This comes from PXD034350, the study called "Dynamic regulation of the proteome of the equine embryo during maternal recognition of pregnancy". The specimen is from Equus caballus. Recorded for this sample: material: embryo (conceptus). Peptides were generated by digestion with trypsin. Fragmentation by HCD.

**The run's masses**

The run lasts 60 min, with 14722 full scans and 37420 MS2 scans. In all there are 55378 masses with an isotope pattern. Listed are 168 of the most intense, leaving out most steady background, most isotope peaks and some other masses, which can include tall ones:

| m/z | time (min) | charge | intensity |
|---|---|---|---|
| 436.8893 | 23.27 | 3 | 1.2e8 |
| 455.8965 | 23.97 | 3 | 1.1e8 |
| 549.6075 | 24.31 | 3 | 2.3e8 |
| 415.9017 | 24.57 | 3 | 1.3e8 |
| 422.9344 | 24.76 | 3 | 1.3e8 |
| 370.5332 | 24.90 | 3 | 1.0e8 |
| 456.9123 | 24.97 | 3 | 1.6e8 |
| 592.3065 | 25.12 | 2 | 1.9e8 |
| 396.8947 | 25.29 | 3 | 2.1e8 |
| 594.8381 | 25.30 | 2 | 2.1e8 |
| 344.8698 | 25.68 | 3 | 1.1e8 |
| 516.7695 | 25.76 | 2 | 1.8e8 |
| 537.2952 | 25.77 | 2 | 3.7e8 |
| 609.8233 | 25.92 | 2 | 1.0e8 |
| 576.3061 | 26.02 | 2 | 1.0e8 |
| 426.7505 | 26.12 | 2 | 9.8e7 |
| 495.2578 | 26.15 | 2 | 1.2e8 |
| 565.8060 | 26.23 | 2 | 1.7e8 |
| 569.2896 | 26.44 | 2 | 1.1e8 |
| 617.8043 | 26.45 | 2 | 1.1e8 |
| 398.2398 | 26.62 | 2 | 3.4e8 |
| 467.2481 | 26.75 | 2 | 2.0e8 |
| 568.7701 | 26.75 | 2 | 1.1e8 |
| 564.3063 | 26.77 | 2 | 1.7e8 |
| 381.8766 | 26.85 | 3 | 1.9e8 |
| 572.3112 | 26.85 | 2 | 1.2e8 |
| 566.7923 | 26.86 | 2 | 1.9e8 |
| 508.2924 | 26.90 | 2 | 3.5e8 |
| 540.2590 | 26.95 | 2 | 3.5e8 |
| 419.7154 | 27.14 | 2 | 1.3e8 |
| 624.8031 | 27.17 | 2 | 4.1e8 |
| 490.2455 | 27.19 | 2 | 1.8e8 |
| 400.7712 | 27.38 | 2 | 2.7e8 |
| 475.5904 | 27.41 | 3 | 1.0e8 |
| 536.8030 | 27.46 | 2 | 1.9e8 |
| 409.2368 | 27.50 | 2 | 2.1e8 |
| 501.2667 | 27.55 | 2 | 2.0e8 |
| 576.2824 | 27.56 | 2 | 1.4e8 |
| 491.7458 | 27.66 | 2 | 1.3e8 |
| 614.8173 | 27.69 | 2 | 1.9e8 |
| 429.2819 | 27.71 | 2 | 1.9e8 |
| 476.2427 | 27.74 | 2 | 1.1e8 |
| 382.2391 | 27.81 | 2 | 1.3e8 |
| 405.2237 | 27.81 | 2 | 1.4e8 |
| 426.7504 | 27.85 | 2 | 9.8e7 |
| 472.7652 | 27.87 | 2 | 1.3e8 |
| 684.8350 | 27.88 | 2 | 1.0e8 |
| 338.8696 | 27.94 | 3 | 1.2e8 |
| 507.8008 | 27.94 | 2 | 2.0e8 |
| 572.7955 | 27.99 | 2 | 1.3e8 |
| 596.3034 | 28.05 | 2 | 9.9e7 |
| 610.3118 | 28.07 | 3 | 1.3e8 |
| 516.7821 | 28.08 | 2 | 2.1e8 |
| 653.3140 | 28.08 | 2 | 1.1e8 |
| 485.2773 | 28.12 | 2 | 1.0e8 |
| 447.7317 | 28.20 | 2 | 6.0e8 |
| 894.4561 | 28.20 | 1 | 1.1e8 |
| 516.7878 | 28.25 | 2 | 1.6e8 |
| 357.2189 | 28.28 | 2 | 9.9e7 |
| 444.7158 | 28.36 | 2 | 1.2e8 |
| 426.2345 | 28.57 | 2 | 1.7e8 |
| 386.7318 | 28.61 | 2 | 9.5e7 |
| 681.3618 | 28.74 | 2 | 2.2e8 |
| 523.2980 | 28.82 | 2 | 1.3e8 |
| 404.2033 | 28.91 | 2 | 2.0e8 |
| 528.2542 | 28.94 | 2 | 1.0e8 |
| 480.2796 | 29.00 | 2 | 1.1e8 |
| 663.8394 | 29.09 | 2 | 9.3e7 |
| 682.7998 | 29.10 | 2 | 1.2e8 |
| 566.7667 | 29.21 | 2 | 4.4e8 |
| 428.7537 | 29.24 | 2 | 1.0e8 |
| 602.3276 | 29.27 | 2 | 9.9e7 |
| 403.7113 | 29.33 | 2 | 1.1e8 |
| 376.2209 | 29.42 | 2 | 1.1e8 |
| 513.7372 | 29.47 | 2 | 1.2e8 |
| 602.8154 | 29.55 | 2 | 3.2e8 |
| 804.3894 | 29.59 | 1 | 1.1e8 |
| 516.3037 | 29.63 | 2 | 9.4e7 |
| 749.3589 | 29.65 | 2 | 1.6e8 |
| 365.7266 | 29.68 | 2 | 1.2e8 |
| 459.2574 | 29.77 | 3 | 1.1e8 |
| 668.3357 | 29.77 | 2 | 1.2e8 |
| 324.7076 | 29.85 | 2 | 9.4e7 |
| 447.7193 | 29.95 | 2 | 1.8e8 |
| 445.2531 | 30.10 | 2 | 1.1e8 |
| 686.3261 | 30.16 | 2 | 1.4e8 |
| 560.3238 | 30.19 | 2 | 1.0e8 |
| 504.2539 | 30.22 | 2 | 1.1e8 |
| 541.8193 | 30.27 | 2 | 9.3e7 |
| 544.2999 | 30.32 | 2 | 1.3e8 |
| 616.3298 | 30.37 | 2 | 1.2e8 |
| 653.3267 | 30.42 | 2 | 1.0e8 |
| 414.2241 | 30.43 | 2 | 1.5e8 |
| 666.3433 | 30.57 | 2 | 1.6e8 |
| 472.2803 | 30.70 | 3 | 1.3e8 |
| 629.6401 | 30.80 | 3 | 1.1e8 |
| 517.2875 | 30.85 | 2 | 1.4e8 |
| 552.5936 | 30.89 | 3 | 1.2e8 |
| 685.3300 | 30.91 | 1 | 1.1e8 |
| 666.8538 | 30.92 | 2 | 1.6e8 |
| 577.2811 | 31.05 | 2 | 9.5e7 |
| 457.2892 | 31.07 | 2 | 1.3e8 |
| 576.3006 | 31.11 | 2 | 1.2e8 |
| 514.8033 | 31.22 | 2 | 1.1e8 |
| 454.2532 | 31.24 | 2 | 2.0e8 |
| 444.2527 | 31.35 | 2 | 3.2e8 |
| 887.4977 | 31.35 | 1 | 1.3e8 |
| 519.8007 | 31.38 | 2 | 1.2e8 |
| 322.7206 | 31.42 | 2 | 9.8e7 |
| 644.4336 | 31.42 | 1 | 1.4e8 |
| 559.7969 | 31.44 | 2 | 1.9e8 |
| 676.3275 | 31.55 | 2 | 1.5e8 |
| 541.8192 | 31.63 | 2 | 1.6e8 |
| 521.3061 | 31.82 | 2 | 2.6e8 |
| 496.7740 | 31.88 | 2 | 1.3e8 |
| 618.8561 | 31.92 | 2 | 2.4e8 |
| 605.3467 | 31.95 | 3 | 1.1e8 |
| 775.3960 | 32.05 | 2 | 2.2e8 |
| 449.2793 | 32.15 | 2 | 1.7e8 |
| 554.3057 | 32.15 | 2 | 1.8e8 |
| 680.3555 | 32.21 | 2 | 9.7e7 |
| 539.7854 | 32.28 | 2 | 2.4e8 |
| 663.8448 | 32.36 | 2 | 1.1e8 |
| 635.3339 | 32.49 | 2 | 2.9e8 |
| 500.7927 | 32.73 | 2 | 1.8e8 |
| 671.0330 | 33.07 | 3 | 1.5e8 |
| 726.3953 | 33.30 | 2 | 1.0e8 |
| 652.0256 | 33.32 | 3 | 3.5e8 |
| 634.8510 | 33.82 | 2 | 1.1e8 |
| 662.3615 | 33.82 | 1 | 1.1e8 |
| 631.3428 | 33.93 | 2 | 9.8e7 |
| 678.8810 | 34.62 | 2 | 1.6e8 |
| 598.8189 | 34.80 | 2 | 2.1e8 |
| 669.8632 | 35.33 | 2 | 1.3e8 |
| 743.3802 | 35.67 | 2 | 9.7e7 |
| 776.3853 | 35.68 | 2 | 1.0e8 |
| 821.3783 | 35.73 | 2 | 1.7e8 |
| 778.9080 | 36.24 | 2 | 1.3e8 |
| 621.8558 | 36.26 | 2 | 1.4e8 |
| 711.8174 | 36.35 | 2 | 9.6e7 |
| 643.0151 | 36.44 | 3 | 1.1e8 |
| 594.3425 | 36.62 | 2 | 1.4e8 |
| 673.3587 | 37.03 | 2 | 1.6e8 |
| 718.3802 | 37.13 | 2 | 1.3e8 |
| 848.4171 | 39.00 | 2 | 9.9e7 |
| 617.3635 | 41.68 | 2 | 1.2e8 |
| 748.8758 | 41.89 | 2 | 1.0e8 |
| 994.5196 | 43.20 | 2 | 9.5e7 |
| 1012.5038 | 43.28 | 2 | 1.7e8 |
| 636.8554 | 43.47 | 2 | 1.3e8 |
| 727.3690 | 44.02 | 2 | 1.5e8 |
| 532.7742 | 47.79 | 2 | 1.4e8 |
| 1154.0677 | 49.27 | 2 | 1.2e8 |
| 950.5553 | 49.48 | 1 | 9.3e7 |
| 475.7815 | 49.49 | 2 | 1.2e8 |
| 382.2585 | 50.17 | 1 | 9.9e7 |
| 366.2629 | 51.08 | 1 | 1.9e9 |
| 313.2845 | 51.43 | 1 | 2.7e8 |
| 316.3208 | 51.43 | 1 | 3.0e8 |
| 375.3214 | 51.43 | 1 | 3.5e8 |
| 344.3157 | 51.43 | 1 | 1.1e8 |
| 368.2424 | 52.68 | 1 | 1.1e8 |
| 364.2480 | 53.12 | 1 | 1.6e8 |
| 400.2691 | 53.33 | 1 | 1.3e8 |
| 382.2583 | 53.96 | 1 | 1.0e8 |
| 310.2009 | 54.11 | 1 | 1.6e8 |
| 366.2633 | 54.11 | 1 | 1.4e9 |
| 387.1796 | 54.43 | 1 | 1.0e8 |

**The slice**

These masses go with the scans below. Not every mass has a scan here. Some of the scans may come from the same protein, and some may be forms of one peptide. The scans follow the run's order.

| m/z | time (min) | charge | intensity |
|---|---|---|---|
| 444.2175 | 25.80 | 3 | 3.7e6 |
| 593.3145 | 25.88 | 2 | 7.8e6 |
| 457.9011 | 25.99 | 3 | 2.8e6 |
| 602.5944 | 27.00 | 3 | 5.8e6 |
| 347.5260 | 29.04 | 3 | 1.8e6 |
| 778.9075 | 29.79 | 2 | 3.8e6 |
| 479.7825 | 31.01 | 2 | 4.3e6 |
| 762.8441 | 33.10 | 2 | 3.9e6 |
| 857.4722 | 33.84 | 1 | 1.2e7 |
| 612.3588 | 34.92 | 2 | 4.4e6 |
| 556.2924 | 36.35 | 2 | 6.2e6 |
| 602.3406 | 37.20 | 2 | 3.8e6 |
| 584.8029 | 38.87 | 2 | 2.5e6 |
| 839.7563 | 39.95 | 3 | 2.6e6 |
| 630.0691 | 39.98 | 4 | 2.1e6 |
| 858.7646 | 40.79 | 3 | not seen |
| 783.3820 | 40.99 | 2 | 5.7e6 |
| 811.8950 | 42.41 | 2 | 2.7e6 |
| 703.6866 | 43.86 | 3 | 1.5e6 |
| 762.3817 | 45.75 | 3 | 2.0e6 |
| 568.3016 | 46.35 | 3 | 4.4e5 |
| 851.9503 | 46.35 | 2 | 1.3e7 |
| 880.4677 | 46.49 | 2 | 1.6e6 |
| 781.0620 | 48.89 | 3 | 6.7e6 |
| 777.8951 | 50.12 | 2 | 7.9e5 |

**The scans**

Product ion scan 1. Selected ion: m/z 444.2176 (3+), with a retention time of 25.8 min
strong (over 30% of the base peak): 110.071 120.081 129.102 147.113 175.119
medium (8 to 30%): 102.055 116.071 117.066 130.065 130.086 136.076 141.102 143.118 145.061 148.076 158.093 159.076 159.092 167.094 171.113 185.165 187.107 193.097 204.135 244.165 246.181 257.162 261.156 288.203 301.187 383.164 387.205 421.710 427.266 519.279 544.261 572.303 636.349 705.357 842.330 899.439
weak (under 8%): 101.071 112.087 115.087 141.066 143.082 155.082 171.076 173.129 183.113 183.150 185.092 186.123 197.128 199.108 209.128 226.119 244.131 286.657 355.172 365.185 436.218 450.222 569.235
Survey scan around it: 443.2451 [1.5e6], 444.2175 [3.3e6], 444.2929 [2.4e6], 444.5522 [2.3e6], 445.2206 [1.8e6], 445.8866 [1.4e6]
Assignment: SGVSTGHWSGEVK
Confidence: 99%
Identified fragments: 129.102 y1-H2O, 147.113 y1, 110.071 H immonium, 130.086 y1-NH3, 246.181 y2, 705.357 y6, 544.261 y10(2+), 519.279 y5, 145.061 b2, 159.092 W immonium, 421.710 y7(2+), 117.066 a2, 102.055 E immonium, 899.439 y8, 450.222 y8(2+), 244.131 b3, 226.119 b3-H2O

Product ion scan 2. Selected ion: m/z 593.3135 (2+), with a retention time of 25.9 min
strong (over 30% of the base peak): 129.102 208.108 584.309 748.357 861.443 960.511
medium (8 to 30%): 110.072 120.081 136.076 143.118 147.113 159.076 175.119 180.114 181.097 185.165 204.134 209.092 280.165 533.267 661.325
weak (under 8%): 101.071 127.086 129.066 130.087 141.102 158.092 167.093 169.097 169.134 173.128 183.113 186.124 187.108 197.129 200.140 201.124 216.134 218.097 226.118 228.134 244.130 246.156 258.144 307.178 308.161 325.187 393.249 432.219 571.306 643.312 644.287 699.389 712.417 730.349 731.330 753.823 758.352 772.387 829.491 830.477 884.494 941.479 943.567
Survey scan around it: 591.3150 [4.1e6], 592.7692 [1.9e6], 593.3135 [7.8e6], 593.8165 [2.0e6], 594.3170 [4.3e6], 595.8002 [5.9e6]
Assignment: QPVLSQTE[Carbamidomethyl]AR
Confidence: 90%
Identified fragments: 584.309 precursor-H2O(2+), 748.357 y6, 960.511 y8, 208.108 b2-H2O, 861.443 y7, 661.325 y5, 175.119 y1, 533.267 y4, 209.092 b2-NH3, 101.071 a1, 158.092 y1-NH3, 730.349 y6-H2O, 201.124 internal LS, 197.129 internal PV, 432.219 y3, 308.161 b3-NH3, 307.178 b3-H2O, 169.134 internal PV-CO, 731.330 y6-NH3, 246.156 y2, 173.128 internal LS-CO, 226.118 b2, 325.187 b3, 643.312 y5-H2O, 183.113 internal LS-H2O

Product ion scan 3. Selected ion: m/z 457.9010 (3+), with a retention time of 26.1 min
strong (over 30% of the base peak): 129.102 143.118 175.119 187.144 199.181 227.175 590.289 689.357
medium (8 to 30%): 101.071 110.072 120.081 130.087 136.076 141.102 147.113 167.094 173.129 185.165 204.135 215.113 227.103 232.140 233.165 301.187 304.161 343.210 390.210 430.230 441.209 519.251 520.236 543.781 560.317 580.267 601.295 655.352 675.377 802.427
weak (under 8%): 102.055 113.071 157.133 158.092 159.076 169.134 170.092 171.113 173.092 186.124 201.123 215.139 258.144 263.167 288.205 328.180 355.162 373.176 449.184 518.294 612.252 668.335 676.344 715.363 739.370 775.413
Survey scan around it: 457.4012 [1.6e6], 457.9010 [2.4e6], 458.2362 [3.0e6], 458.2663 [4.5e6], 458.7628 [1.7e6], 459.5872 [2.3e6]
Assignment: [Carbamidomethyl]-IDRPEAISEER
Confidence: 60%
Next best: ID[Carbamidomethyl]RPEAISEER (10%)
Positional isomers that this scan does not fully resolve.
Identified fragments for the first candidate: 590.289 b10-H2O(2+), 143.118 a1, 175.119 y1, 520.236 y4, 601.295 y10(2+), 543.781 y9(2+), 304.161 y2, 171.113 b1, 102.055 E immonium, 668.335 b5, 158.092 y1-NH3, 739.370 b6, 258.144 a2

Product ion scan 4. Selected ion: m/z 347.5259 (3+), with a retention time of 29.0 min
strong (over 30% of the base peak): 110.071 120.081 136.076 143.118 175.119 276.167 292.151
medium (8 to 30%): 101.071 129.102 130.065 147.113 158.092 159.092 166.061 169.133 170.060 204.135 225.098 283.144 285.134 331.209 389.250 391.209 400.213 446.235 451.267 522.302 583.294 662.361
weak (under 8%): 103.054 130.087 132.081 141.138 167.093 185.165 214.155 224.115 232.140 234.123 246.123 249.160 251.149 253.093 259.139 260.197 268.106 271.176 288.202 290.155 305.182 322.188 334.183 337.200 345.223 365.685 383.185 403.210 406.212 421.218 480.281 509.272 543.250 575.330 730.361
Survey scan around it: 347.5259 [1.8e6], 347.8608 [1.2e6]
Assignment: [Carbamidomethyl]-AIHSWLTR
Confidence: 50%
Next best: AIH[Carbamidomethyl]SWLTR (10%)
Positional isomers that this scan does not fully resolve.
Identified fragments for the first candidate: 110.071 H immonium, 276.167 y2, 175.119 y1, 389.250 y3, 662.361 y5, 101.071 a1, 159.092 W immonium, 391.209 y6-H2O(2+), 400.213 y6(2+), 158.092 y1-NH3, 214.155 a2, 575.330 y4, 259.139 y2-NH3

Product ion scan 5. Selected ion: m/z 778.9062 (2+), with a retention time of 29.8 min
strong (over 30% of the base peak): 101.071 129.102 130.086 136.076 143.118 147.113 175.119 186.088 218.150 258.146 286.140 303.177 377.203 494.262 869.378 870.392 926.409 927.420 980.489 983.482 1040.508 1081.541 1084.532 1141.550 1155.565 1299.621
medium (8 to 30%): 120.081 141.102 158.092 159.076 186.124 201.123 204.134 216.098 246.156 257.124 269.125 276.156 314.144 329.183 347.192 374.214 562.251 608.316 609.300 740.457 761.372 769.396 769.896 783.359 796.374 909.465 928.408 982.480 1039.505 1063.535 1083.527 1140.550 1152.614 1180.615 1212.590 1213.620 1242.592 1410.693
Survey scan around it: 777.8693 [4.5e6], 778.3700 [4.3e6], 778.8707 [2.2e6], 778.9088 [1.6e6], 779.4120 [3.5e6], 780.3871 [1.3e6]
Assignment: SYNRFQIATVTEK
Confidence: 99%
Identified fragments: 129.102 y1-H2O, 147.113 y1, 101.071 Q immonium, 377.203 y3, 258.146 y2-H2O, 130.086 y1-NH3, 1081.541 b9, 136.076 Y immonium, 980.489 b8, 1152.614 a10, 769.896 precursor-H2O(2+), 796.374 b6, 276.156 y2, 120.081 F immonium, 909.465 b7, 1180.615 b10, 1410.693 b12, 1063.535 b9-H2O

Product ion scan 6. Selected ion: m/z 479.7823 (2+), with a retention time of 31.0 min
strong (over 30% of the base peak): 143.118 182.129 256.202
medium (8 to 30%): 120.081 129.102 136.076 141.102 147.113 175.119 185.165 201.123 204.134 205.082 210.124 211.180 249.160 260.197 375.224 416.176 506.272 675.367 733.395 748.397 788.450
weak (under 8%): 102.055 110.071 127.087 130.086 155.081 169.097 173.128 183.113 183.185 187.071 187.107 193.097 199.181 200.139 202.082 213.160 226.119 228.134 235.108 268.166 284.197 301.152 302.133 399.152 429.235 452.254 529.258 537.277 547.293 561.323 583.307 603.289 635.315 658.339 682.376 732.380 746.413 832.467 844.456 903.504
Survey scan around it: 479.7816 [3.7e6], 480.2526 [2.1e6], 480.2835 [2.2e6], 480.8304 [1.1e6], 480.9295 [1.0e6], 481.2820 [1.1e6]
Assignment: [Carbamidomethyl]-IINSVDIK
Confidence: 90%
Identified fragments: 143.118 a1, 256.202 a2, 675.367 y6, 129.102 y1-H2O, 260.197 y2, 147.113 y1, 416.176 internal NSVD, 788.450 y7, 375.224 y3, 130.086 y1-NH3, 561.323 y5, 658.339 y6-NH3, 302.133 internal SVD, 284.197 b2, 301.152 internal NSV

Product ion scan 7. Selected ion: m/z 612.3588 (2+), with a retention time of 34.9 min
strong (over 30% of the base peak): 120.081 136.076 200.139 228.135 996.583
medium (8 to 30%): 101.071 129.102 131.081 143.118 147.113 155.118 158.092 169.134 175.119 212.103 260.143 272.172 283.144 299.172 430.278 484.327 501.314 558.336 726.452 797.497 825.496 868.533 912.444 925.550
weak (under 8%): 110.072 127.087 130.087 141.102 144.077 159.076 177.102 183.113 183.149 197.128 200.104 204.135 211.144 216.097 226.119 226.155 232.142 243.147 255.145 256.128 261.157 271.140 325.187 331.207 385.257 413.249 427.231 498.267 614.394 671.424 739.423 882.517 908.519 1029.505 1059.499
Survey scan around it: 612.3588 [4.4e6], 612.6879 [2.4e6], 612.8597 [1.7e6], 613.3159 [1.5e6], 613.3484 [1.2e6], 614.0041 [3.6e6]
Assignment: [Carbamidomethyl]-AVAQALEVIPR
Confidence: 70%
Identified fragments: 200.139 a2, 996.583 y9, 228.135 b2, 797.497 y7, 101.071 a1, 925.550 y8, 726.452 y6, 175.119 y1, 272.172 y2, 299.172 b3, 484.327 y4, 158.092 y1-NH3, 498.267 b5, 385.257 y3, 271.140 internal AQA, 183.149 internal IP-CO, 908.519 y8-NH3, 255.145 y2-NH3, 200.104 internal AQ, 427.231 b4, 211.144 internal IP

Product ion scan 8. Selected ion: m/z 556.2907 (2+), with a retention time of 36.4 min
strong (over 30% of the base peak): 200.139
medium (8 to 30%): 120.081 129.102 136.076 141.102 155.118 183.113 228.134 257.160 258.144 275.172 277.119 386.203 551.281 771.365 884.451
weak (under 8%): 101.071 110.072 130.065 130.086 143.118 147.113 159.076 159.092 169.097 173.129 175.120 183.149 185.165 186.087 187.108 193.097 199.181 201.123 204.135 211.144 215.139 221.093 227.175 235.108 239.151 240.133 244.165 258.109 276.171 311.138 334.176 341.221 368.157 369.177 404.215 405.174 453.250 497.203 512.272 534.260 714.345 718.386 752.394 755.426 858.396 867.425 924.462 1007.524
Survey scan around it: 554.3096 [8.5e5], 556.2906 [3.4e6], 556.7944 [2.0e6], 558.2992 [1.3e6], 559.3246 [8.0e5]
Assignment: NIIGYFEQK
Confidence: 99%
Identified fragments: 200.139 a2, 228.134 b2, 771.365 y6, 884.451 y7, 120.081 F immonium, 258.144 y2-NH3, 136.076 Y immonium, 129.102 y1-H2O, 275.172 y2, 551.281 y4, 386.203 y3-H2O, 257.160 y2-H2O, 277.119 internal FE, 147.113 y1, 404.215 y3, 497.203 internal GYFE, 714.345 y5, 334.176 internal IGY, 199.181 internal II-CO, 193.097 internal GY-CO, 130.086 y1-NH3, 405.174 internal FEQ, 227.175 internal II, 341.221 b3, 221.093 internal GY, 101.071 Q immonium, 311.138 internal YF, 867.425 y7-NH3, 258.109 internal EQ, 534.260 y4-NH3

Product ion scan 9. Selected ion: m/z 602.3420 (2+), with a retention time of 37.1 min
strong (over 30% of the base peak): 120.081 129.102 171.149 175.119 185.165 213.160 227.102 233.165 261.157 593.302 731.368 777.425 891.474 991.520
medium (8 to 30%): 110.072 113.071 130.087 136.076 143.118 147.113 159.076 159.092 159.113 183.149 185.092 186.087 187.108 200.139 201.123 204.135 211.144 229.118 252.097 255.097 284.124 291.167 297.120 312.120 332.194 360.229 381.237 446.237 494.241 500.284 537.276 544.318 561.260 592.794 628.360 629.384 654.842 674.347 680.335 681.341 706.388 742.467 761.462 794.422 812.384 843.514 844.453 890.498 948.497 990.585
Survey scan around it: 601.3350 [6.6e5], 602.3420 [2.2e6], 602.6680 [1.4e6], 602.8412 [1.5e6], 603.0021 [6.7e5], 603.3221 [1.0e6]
Assignment: unassigned

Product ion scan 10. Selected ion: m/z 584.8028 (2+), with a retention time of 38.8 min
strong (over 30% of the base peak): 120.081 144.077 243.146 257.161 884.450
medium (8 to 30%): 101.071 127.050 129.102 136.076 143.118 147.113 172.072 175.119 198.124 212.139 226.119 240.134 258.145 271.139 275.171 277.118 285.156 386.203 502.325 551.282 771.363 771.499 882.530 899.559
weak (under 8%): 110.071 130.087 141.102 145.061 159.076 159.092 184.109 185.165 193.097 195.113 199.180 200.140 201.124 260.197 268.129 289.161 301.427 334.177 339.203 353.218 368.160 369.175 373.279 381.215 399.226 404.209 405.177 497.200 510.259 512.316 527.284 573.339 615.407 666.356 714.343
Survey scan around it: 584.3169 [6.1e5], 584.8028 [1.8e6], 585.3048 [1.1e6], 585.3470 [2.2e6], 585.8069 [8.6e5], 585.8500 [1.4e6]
Against scan 8, the neutral mass is about 57.02 Da heavier. Shared peaks include that scan's y1, y2, y3, y4, y5, y6 and y7. Shifted by that mass: that scan's b2 to 285.156.
Assignment: [Carbamidomethyl]-NIIGYFEQK
Confidence: 85%
Identified fragments: 257.161 a2, 144.077 a1, 884.450 y7, 120.081 F immonium, 172.072 b1, 285.156 b2, 771.363 y6, 136.076 Y immonium, 129.102 y1-H2O, 551.282 y4, 275.171 y2, 386.203 y3-H2O, 147.113 y1, 258.145 y2-NH3, 277.118 internal FE, 101.071 Q immonium, 368.160 internal GYF, 130.087 y1-NH3, 381.215 b3-NH3, 334.177 internal IGY, 497.200 internal GYFE, 714.343 y5, 404.209 y3, 268.129 b2-NH3, 405.177 internal FEQ

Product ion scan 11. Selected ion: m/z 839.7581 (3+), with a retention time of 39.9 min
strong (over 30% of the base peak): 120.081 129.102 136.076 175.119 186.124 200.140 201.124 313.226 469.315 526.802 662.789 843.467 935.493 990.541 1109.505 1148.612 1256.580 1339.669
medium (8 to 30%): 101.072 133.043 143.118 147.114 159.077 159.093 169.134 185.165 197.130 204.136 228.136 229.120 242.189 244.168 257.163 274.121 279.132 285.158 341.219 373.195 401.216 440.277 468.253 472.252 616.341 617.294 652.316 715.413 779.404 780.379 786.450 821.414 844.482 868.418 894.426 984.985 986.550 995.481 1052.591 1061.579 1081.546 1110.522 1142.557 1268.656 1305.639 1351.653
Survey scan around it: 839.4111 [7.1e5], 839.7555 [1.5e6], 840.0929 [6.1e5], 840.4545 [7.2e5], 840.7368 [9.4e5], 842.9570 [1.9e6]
Assignment: VANILHDDC[Carbamidomethyl]AFLSAFGAVSKPER
Confidence: 99%
Identified fragments: 120.081 F immonium, 843.467 y8, 175.119 y1, 1148.612 y11, 990.541 y9, 1109.505 b10, 1256.580 b11, 616.341 y5, 143.118 a2, 285.158 b3, 341.219 internal NIL, 133.043 C(cam) immonium, 1061.579 y10, 715.413 y6, 257.163 a3, 1351.653 b12-H2O, 228.136 internal GAV, 401.216 y3, 786.450 y7

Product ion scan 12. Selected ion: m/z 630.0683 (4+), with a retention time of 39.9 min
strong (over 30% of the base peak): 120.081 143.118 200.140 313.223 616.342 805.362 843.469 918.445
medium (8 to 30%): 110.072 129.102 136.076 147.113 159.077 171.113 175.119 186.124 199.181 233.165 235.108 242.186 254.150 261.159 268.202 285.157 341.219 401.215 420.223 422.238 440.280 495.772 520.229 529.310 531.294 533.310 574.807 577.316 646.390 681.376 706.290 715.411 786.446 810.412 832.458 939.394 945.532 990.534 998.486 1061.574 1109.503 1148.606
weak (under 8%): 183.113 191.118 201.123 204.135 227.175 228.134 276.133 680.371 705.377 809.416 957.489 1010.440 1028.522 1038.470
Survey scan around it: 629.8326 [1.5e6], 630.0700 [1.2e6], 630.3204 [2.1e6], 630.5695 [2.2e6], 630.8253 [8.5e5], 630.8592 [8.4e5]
The same neutral mass as scan 11, at another charge and at about the same time. Recurring here: scan 11's y3, y5, y6, y7, y8, y9, y10 and y11.
Assignment: VANILHDDC[Carbamidomethyl]AFLSAFGAVSKPER
Confidence: 99%
Identified fragments: 120.081 F immonium, 200.140 internal NI-CO, 843.469 y8, 143.118 a2, 616.342 y5, 574.807 y11(2+), 990.534 y9, 715.411 y6, 495.772 y9(2+), 401.215 y3, 341.219 internal NIL, 175.119 y1, 1148.606 y11, 171.113 b2, 1109.503 b10, 422.238 y8(2+), 786.446 y7, 233.165 internal FL-CO, 261.159 internal FL, 531.294 y10(2+), 529.310 y4, 199.181 internal IL-CO, 1061.574 y10, 285.157 b3, 159.077 internal SA, 110.072 H immonium, 1038.470 b9, 227.175 internal IL, 228.134 internal NI, 276.133 internal AFG, 201.123 internal LS, 183.113 internal LS-H2O

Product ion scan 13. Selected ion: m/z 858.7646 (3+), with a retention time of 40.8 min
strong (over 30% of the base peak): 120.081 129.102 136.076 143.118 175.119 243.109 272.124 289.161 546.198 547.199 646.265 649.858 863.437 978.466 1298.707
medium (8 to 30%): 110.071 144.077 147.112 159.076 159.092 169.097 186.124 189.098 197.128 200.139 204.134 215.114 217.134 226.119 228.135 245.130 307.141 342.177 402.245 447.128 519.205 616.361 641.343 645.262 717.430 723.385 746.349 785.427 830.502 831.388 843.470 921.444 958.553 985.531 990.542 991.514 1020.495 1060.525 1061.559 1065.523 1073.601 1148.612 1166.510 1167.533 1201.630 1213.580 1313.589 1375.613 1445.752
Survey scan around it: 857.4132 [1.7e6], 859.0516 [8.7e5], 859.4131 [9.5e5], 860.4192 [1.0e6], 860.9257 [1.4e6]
Assignment: no peptide assigned

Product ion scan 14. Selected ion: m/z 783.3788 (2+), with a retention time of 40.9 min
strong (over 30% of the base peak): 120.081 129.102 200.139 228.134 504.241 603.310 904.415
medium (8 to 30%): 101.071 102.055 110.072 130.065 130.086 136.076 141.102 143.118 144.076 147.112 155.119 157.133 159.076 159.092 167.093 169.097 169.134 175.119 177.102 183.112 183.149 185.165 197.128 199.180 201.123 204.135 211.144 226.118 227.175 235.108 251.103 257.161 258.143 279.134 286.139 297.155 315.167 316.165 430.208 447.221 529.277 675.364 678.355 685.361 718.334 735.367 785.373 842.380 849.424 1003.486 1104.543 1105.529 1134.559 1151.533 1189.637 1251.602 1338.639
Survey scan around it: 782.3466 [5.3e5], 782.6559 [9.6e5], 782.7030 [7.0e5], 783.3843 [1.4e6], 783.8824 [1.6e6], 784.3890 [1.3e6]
Assignment: NISFTVWDVGGQDK
Confidence: 90%
Identified fragments: 200.139 a2, 904.415 y8, 120.081 F immonium, 228.134 b2, 504.241 y5, 603.310 y6, 129.102 y1-H2O, 718.334 y7, 297.155 b3-H2O, 1338.639 y12, 1104.543 y10, 159.092 W immonium, 1003.486 y9, 147.112 y1, 201.123 internal IS, 183.112 internal IS-H2O, 315.167 b3, 447.221 y4, 130.086 y1-NH3, 1251.602 y11, 235.108 internal SF, 101.071 Q immonium

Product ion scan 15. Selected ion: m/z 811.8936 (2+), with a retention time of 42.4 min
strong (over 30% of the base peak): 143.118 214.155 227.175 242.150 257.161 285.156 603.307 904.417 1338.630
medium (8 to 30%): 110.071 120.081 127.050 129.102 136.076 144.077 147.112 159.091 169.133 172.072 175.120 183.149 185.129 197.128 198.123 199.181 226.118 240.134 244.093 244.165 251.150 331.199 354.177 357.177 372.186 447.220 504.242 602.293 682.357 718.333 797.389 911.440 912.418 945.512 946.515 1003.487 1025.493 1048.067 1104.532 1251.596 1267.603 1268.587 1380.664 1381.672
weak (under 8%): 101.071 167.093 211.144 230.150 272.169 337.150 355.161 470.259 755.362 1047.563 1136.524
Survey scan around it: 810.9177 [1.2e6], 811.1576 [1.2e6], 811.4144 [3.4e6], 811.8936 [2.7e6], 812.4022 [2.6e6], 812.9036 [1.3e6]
Against scan 14, this peptide measures about 57.03 Da heavier. Shared peaks include that scan's y5, y6, y7, y8, y9, y10, y11 and y12. Moved by the same mass: that scan's b2 to 285.156.
Assignment: [Carbamidomethyl]-NISFTVWDVGGQDK
Confidence: 85%
Identified fragments: 257.161 a2, 285.156 b2, 603.307 y6, 904.417 y8, 1338.630 y12, 504.242 y5, 144.077 a1, 120.081 F immonium, 718.333 y7, 172.072 b1, 129.102 y1-H2O, 1104.532 y10, 147.112 y1, 1251.596 y11, 372.186 b3, 447.220 y4, 1003.487 y9, 354.177 b3-H2O, 159.091 W immonium, 244.093 internal QD, 602.293 b5-H2O, 355.161 b3-NH3, 101.071 Q immonium

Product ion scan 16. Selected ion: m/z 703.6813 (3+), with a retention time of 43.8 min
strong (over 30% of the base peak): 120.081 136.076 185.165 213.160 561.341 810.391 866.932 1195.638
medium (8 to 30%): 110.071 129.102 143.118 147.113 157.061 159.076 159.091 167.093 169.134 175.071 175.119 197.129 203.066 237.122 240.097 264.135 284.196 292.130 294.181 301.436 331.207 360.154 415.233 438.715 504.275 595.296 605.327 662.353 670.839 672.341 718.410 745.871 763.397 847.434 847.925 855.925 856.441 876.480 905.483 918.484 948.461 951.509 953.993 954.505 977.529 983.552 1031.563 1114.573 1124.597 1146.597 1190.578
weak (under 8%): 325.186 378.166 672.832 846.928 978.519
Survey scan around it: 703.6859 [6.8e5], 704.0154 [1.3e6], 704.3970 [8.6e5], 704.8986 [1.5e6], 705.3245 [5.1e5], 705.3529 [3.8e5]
Assignment: SDPVQELH[Carbamidomethyl]DLAEITTLDR
Confidence: 35%
Identified fragments: 175.119 y1, 847.434 y14-NH3(2+), 605.327 y5, 918.484 y8, 718.410 y6, 1031.563 y9, 110.071 H immonium, 504.275 y4, 905.483 y15(2+), 953.993 y16(2+), 670.839 y11(2+), 203.066 b2, 175.071 a2, 1146.597 y10, 855.925 y14(2+), 846.928 y14-H2O(2+)

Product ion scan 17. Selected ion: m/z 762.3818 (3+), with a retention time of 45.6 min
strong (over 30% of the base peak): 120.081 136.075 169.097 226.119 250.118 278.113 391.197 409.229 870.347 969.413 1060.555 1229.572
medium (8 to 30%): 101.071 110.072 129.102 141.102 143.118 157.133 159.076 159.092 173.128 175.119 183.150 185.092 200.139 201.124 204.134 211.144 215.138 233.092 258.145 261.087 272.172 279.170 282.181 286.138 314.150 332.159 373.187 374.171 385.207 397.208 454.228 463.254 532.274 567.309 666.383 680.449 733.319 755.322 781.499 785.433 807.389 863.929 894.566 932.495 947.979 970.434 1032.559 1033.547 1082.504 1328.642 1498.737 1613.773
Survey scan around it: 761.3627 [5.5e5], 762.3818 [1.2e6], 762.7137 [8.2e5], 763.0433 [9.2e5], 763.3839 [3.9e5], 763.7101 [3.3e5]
Assignment: NYLPAIN[Deamidated]GIVFLVDC[Carbamidomethyl]ADHPR
Confidence: 98%
Identified fragments: 250.118 a2, 120.081 F immonium, 169.097 internal PA, 391.197 b3, 409.229 y3, 278.113 b2, 1229.572 y10, 136.075 Y immonium, 969.413 y8, 870.347 y7, 1328.642 y11, 282.181 internal LPA, 1082.504 y9, 272.172 y2, 755.322 y6, 1613.773 y14, 454.228 internal PAIN[Deamidated]G, 141.102 internal PA-CO, 175.119 y1, 947.979 y17(2+), 286.138 internal IN[Deamidated]G, 397.208 internal PAIN[Deamidated], 1498.737 y13, 567.309 internal PAIN[Deamidated]GI, 373.187 b3-H2O, 261.087 b2-NH3, 863.929 y15(2+), 807.389 y14(2+), 385.207 internal N[Deamidated]GIV, 374.171 b3-NH3, 183.150 internal LP-CO, 211.144 internal LP, 110.072 H immonium

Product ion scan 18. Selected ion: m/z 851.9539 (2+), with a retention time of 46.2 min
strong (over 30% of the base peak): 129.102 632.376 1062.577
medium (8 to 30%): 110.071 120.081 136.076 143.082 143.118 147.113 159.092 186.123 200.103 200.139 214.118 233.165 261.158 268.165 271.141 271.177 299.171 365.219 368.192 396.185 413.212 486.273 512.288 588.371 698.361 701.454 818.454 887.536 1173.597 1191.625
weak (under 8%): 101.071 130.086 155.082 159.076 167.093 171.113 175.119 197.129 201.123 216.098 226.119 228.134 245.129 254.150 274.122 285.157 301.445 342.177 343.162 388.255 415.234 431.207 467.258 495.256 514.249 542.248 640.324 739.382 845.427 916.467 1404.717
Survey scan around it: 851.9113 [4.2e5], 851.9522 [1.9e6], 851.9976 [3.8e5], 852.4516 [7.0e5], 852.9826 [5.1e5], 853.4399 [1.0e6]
Assignment: AAGVNVEPFWPGLFAK
Confidence: 99%
Identified fragments: 632.376 y6, 1062.577 y9, 129.102 y1-H2O, 120.081 F immonium, 271.177 a4, 200.103 b3, 396.185 b5-NH3, 1191.625 y10, 818.454 y7, 233.165 internal LF-CO, 214.118 internal VN, 147.113 y1, 186.123 internal VN-CO, 299.171 b4, 159.092 W immonium, 486.273 internal PGLFA, 271.141 internal GVN, 413.212 b5, 200.139 y2-H2O, 268.165 internal PGL, 365.219 y3, 698.361 internal PFWPGL, 261.158 internal LF, 512.288 b6, 143.082 b2, 143.118 internal GL-CO, 431.207 internal PFW, 495.256 b6-NH3, 228.134 internal AGV, 415.234 internal PGLF, 342.177 internal AGVN, 201.123 y2-NH3, 245.129 internal PF, 343.162 internal NVE, 155.082 internal PG, 130.086 y1-NH3, 171.113 internal GL

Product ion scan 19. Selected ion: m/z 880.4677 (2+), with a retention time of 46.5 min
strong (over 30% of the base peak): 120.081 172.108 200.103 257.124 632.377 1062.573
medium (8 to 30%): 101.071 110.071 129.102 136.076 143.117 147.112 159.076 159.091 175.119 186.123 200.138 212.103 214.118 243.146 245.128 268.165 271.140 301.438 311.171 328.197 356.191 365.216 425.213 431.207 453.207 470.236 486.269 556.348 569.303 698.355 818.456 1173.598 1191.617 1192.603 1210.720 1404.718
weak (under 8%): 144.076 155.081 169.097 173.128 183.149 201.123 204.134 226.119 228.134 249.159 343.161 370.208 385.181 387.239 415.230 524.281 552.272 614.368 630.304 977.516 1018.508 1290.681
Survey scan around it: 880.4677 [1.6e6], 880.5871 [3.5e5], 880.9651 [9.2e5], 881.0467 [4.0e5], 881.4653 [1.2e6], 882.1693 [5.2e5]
Assignment: [Carbamidomethyl]-AAGVNVEPFWPGLFAK
Confidence: 35%
Identified fragments: 632.377 y6, 257.124 b3, 1062.573 y9, 200.103 b2, 172.108 a2, 120.081 F immonium, 569.303 b6, 129.102 y1-H2O, 470.236 b5, 101.071 a1, 818.456 y7, 356.191 b4, 328.197 a4, 1191.617 y10, 271.140 internal GVN, 486.269 internal PGLFA, 698.355 b7, 147.112 y1, 214.118 internal VN, 186.123 internal VN-CO, 200.138 y2-H2O, 268.165 internal PGL, 453.207 b5-NH3, 159.091 W immonium, 431.207 internal PFW, 1404.718 y12, 1173.598 y10-H2O, 245.128 internal PF, 365.216 y3, 228.134 internal AGV, 415.230 internal PGLF, 201.123 y2-NH3, 343.161 internal NVE, 552.272 b6-NH3, 370.208 internal GVNV, 155.081 internal PG, 1290.681 y11

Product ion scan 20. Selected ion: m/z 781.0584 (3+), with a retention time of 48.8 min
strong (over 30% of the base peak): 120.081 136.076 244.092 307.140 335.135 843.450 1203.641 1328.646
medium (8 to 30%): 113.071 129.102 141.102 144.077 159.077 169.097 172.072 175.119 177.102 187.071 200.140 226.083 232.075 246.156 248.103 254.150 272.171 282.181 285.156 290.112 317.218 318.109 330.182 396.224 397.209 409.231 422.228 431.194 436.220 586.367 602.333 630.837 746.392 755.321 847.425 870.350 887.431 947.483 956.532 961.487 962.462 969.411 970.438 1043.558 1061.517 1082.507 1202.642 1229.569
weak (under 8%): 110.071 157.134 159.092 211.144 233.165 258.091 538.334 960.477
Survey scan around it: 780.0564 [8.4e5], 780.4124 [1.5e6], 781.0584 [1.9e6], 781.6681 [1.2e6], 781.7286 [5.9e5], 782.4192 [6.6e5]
Against scan 17, this peptide measures about 56.03 Da heavier. Recurring here: that scan's y2, y3, y6, y7, y8, y9, y10 and y11.
Assignment: [Carbamidomethyl]-NYLPAINGIVFLVDC[Carbamidomethyl]ADHPR
Confidence: 85%
Identified fragments: 307.140 a2, 120.081 F immonium, 335.135 b2, 136.076 Y immonium, 1328.646 y11, 169.097 internal PA, 409.231 y3, 1229.569 y10, 282.181 internal LPA, 232.075 internal C[Carbamidomethyl]A, 175.119 y1, 172.072 b1, 272.171 y2, 870.350 y7, 969.411 y8, 141.102 internal PA-CO, 159.077 internal AD-CO, 1082.507 y9, 755.321 y6, 947.483 y17(2+), 318.109 b2-NH3, 431.194 b3-NH3, 187.071 internal AD, 144.077 a1, 396.224 internal PAIN, 285.156 internal ING, 110.071 H immonium, 211.144 internal LP

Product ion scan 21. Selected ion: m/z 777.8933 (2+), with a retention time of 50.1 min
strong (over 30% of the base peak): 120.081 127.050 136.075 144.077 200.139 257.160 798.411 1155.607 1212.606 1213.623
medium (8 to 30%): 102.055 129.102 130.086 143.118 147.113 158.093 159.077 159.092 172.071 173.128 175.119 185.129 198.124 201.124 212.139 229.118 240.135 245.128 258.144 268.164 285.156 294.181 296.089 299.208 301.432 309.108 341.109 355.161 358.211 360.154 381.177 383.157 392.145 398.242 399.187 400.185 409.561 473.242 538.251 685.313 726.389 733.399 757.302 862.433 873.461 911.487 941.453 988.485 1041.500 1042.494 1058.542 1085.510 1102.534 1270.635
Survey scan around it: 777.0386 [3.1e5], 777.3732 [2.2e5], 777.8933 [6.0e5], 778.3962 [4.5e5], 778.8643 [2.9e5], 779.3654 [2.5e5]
Assignment: [Carbamidomethyl]-NLDPFLLFDEFK
Confidence: 85%
Identified fragments: 257.160 a2, 1155.607 y9, 120.081 F immonium, 144.077 a1, 798.411 y6, 129.102 y1-H2O, 1270.635 y10, 172.071 b1, 685.313 y5, 285.156 b2, 358.211 internal PFL, 294.181 y2, 538.251 y4, 400.185 b3, 911.487 y7, 383.157 b3-NH3, 360.154 internal DPF, 473.242 internal LDPF, 102.055 E immonium, 147.113 y1, 392.145 internal FDE, 130.086 y1-NH3

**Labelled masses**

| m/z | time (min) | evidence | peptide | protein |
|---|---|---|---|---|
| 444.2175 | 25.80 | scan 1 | SGVSTGHWSGEVK | FUT8 |
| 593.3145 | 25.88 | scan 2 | QPVLSQTE[Carbamidomethyl]AR | PSMB4 |
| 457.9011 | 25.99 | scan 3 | [Carbamidomethyl]-IDRPEAISEER (uncertain) | a variant or close relative of SAR1A, if the peptide is right |
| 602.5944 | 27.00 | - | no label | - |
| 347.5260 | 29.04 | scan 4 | [Carbamidomethyl]-AIHSWLTR (uncertain) | PSMB4, if the peptide is right |
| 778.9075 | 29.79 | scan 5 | SYNRFQIATVTEK | PSMB4 |
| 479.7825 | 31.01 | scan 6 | [Carbamidomethyl]-IINSVDIK | WDR1 |
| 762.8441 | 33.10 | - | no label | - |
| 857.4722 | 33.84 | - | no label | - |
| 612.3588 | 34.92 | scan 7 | [Carbamidomethyl]-AVAQALEVIPR (uncertain) | CCT3, if the peptide is right |
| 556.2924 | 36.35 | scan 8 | NIIGYFEQK | ERP44 |
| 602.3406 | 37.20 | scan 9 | no label | - |
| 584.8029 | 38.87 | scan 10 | [Carbamidomethyl]-NIIGYFEQK | ERP44 |
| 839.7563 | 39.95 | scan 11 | VANILHDDC[Carbamidomethyl]AFLSAFGAVSKPER | ERP44 |
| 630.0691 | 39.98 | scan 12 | VANILHDDC[Carbamidomethyl]AFLSAFGAVSKPER | ERP44 |
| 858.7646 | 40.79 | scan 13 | no label | - |
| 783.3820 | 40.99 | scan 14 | NISFTVWDVGGQDK | ARF1 |
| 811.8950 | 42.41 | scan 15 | [Carbamidomethyl]-NISFTVWDVGGQDK | ARF1 |
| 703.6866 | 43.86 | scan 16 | SDPVQELH[Carbamidomethyl]DLAEITTLDR (only a guess) | ERP44, if the peptide is right |
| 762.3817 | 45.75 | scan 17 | NYLPAIN[Deamidated]GIVFLVDC[Carbamidomethyl]ADHPR | SAR1A |
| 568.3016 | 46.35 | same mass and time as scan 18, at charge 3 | AAGVNVEPFWPGLFAK | RPLP1 |
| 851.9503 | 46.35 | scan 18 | AAGVNVEPFWPGLFAK | RPLP1 |
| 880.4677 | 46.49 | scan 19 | [Carbamidomethyl]-AAGVNVEPFWPGLFAK (only a guess) | RPLP1, if the peptide is right |
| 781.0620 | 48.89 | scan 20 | [Carbamidomethyl]-NYLPAINGIVFLVDC[Carbamidomethyl]ADHPR | SAR1A |
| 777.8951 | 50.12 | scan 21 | [Carbamidomethyl]-NLDPFLLFDEFK | PIR |

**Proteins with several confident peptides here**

- Scans 2 and 5: 2 peptides of Proteasome subunit beta (PSMB4, F7DF55). These scans cover residues 247-256 and 273-285 of its 309 residues. Scan 4 may belong here too.
- Scans 8, 10, 11 and 12: 2 peptides of Endoplasmic reticulum resident protein 44 (ERP44, A0A9L0SY49). These scans cover residues 171-179 and 190-212 of its 415 residues. Scan 16 may belong here too.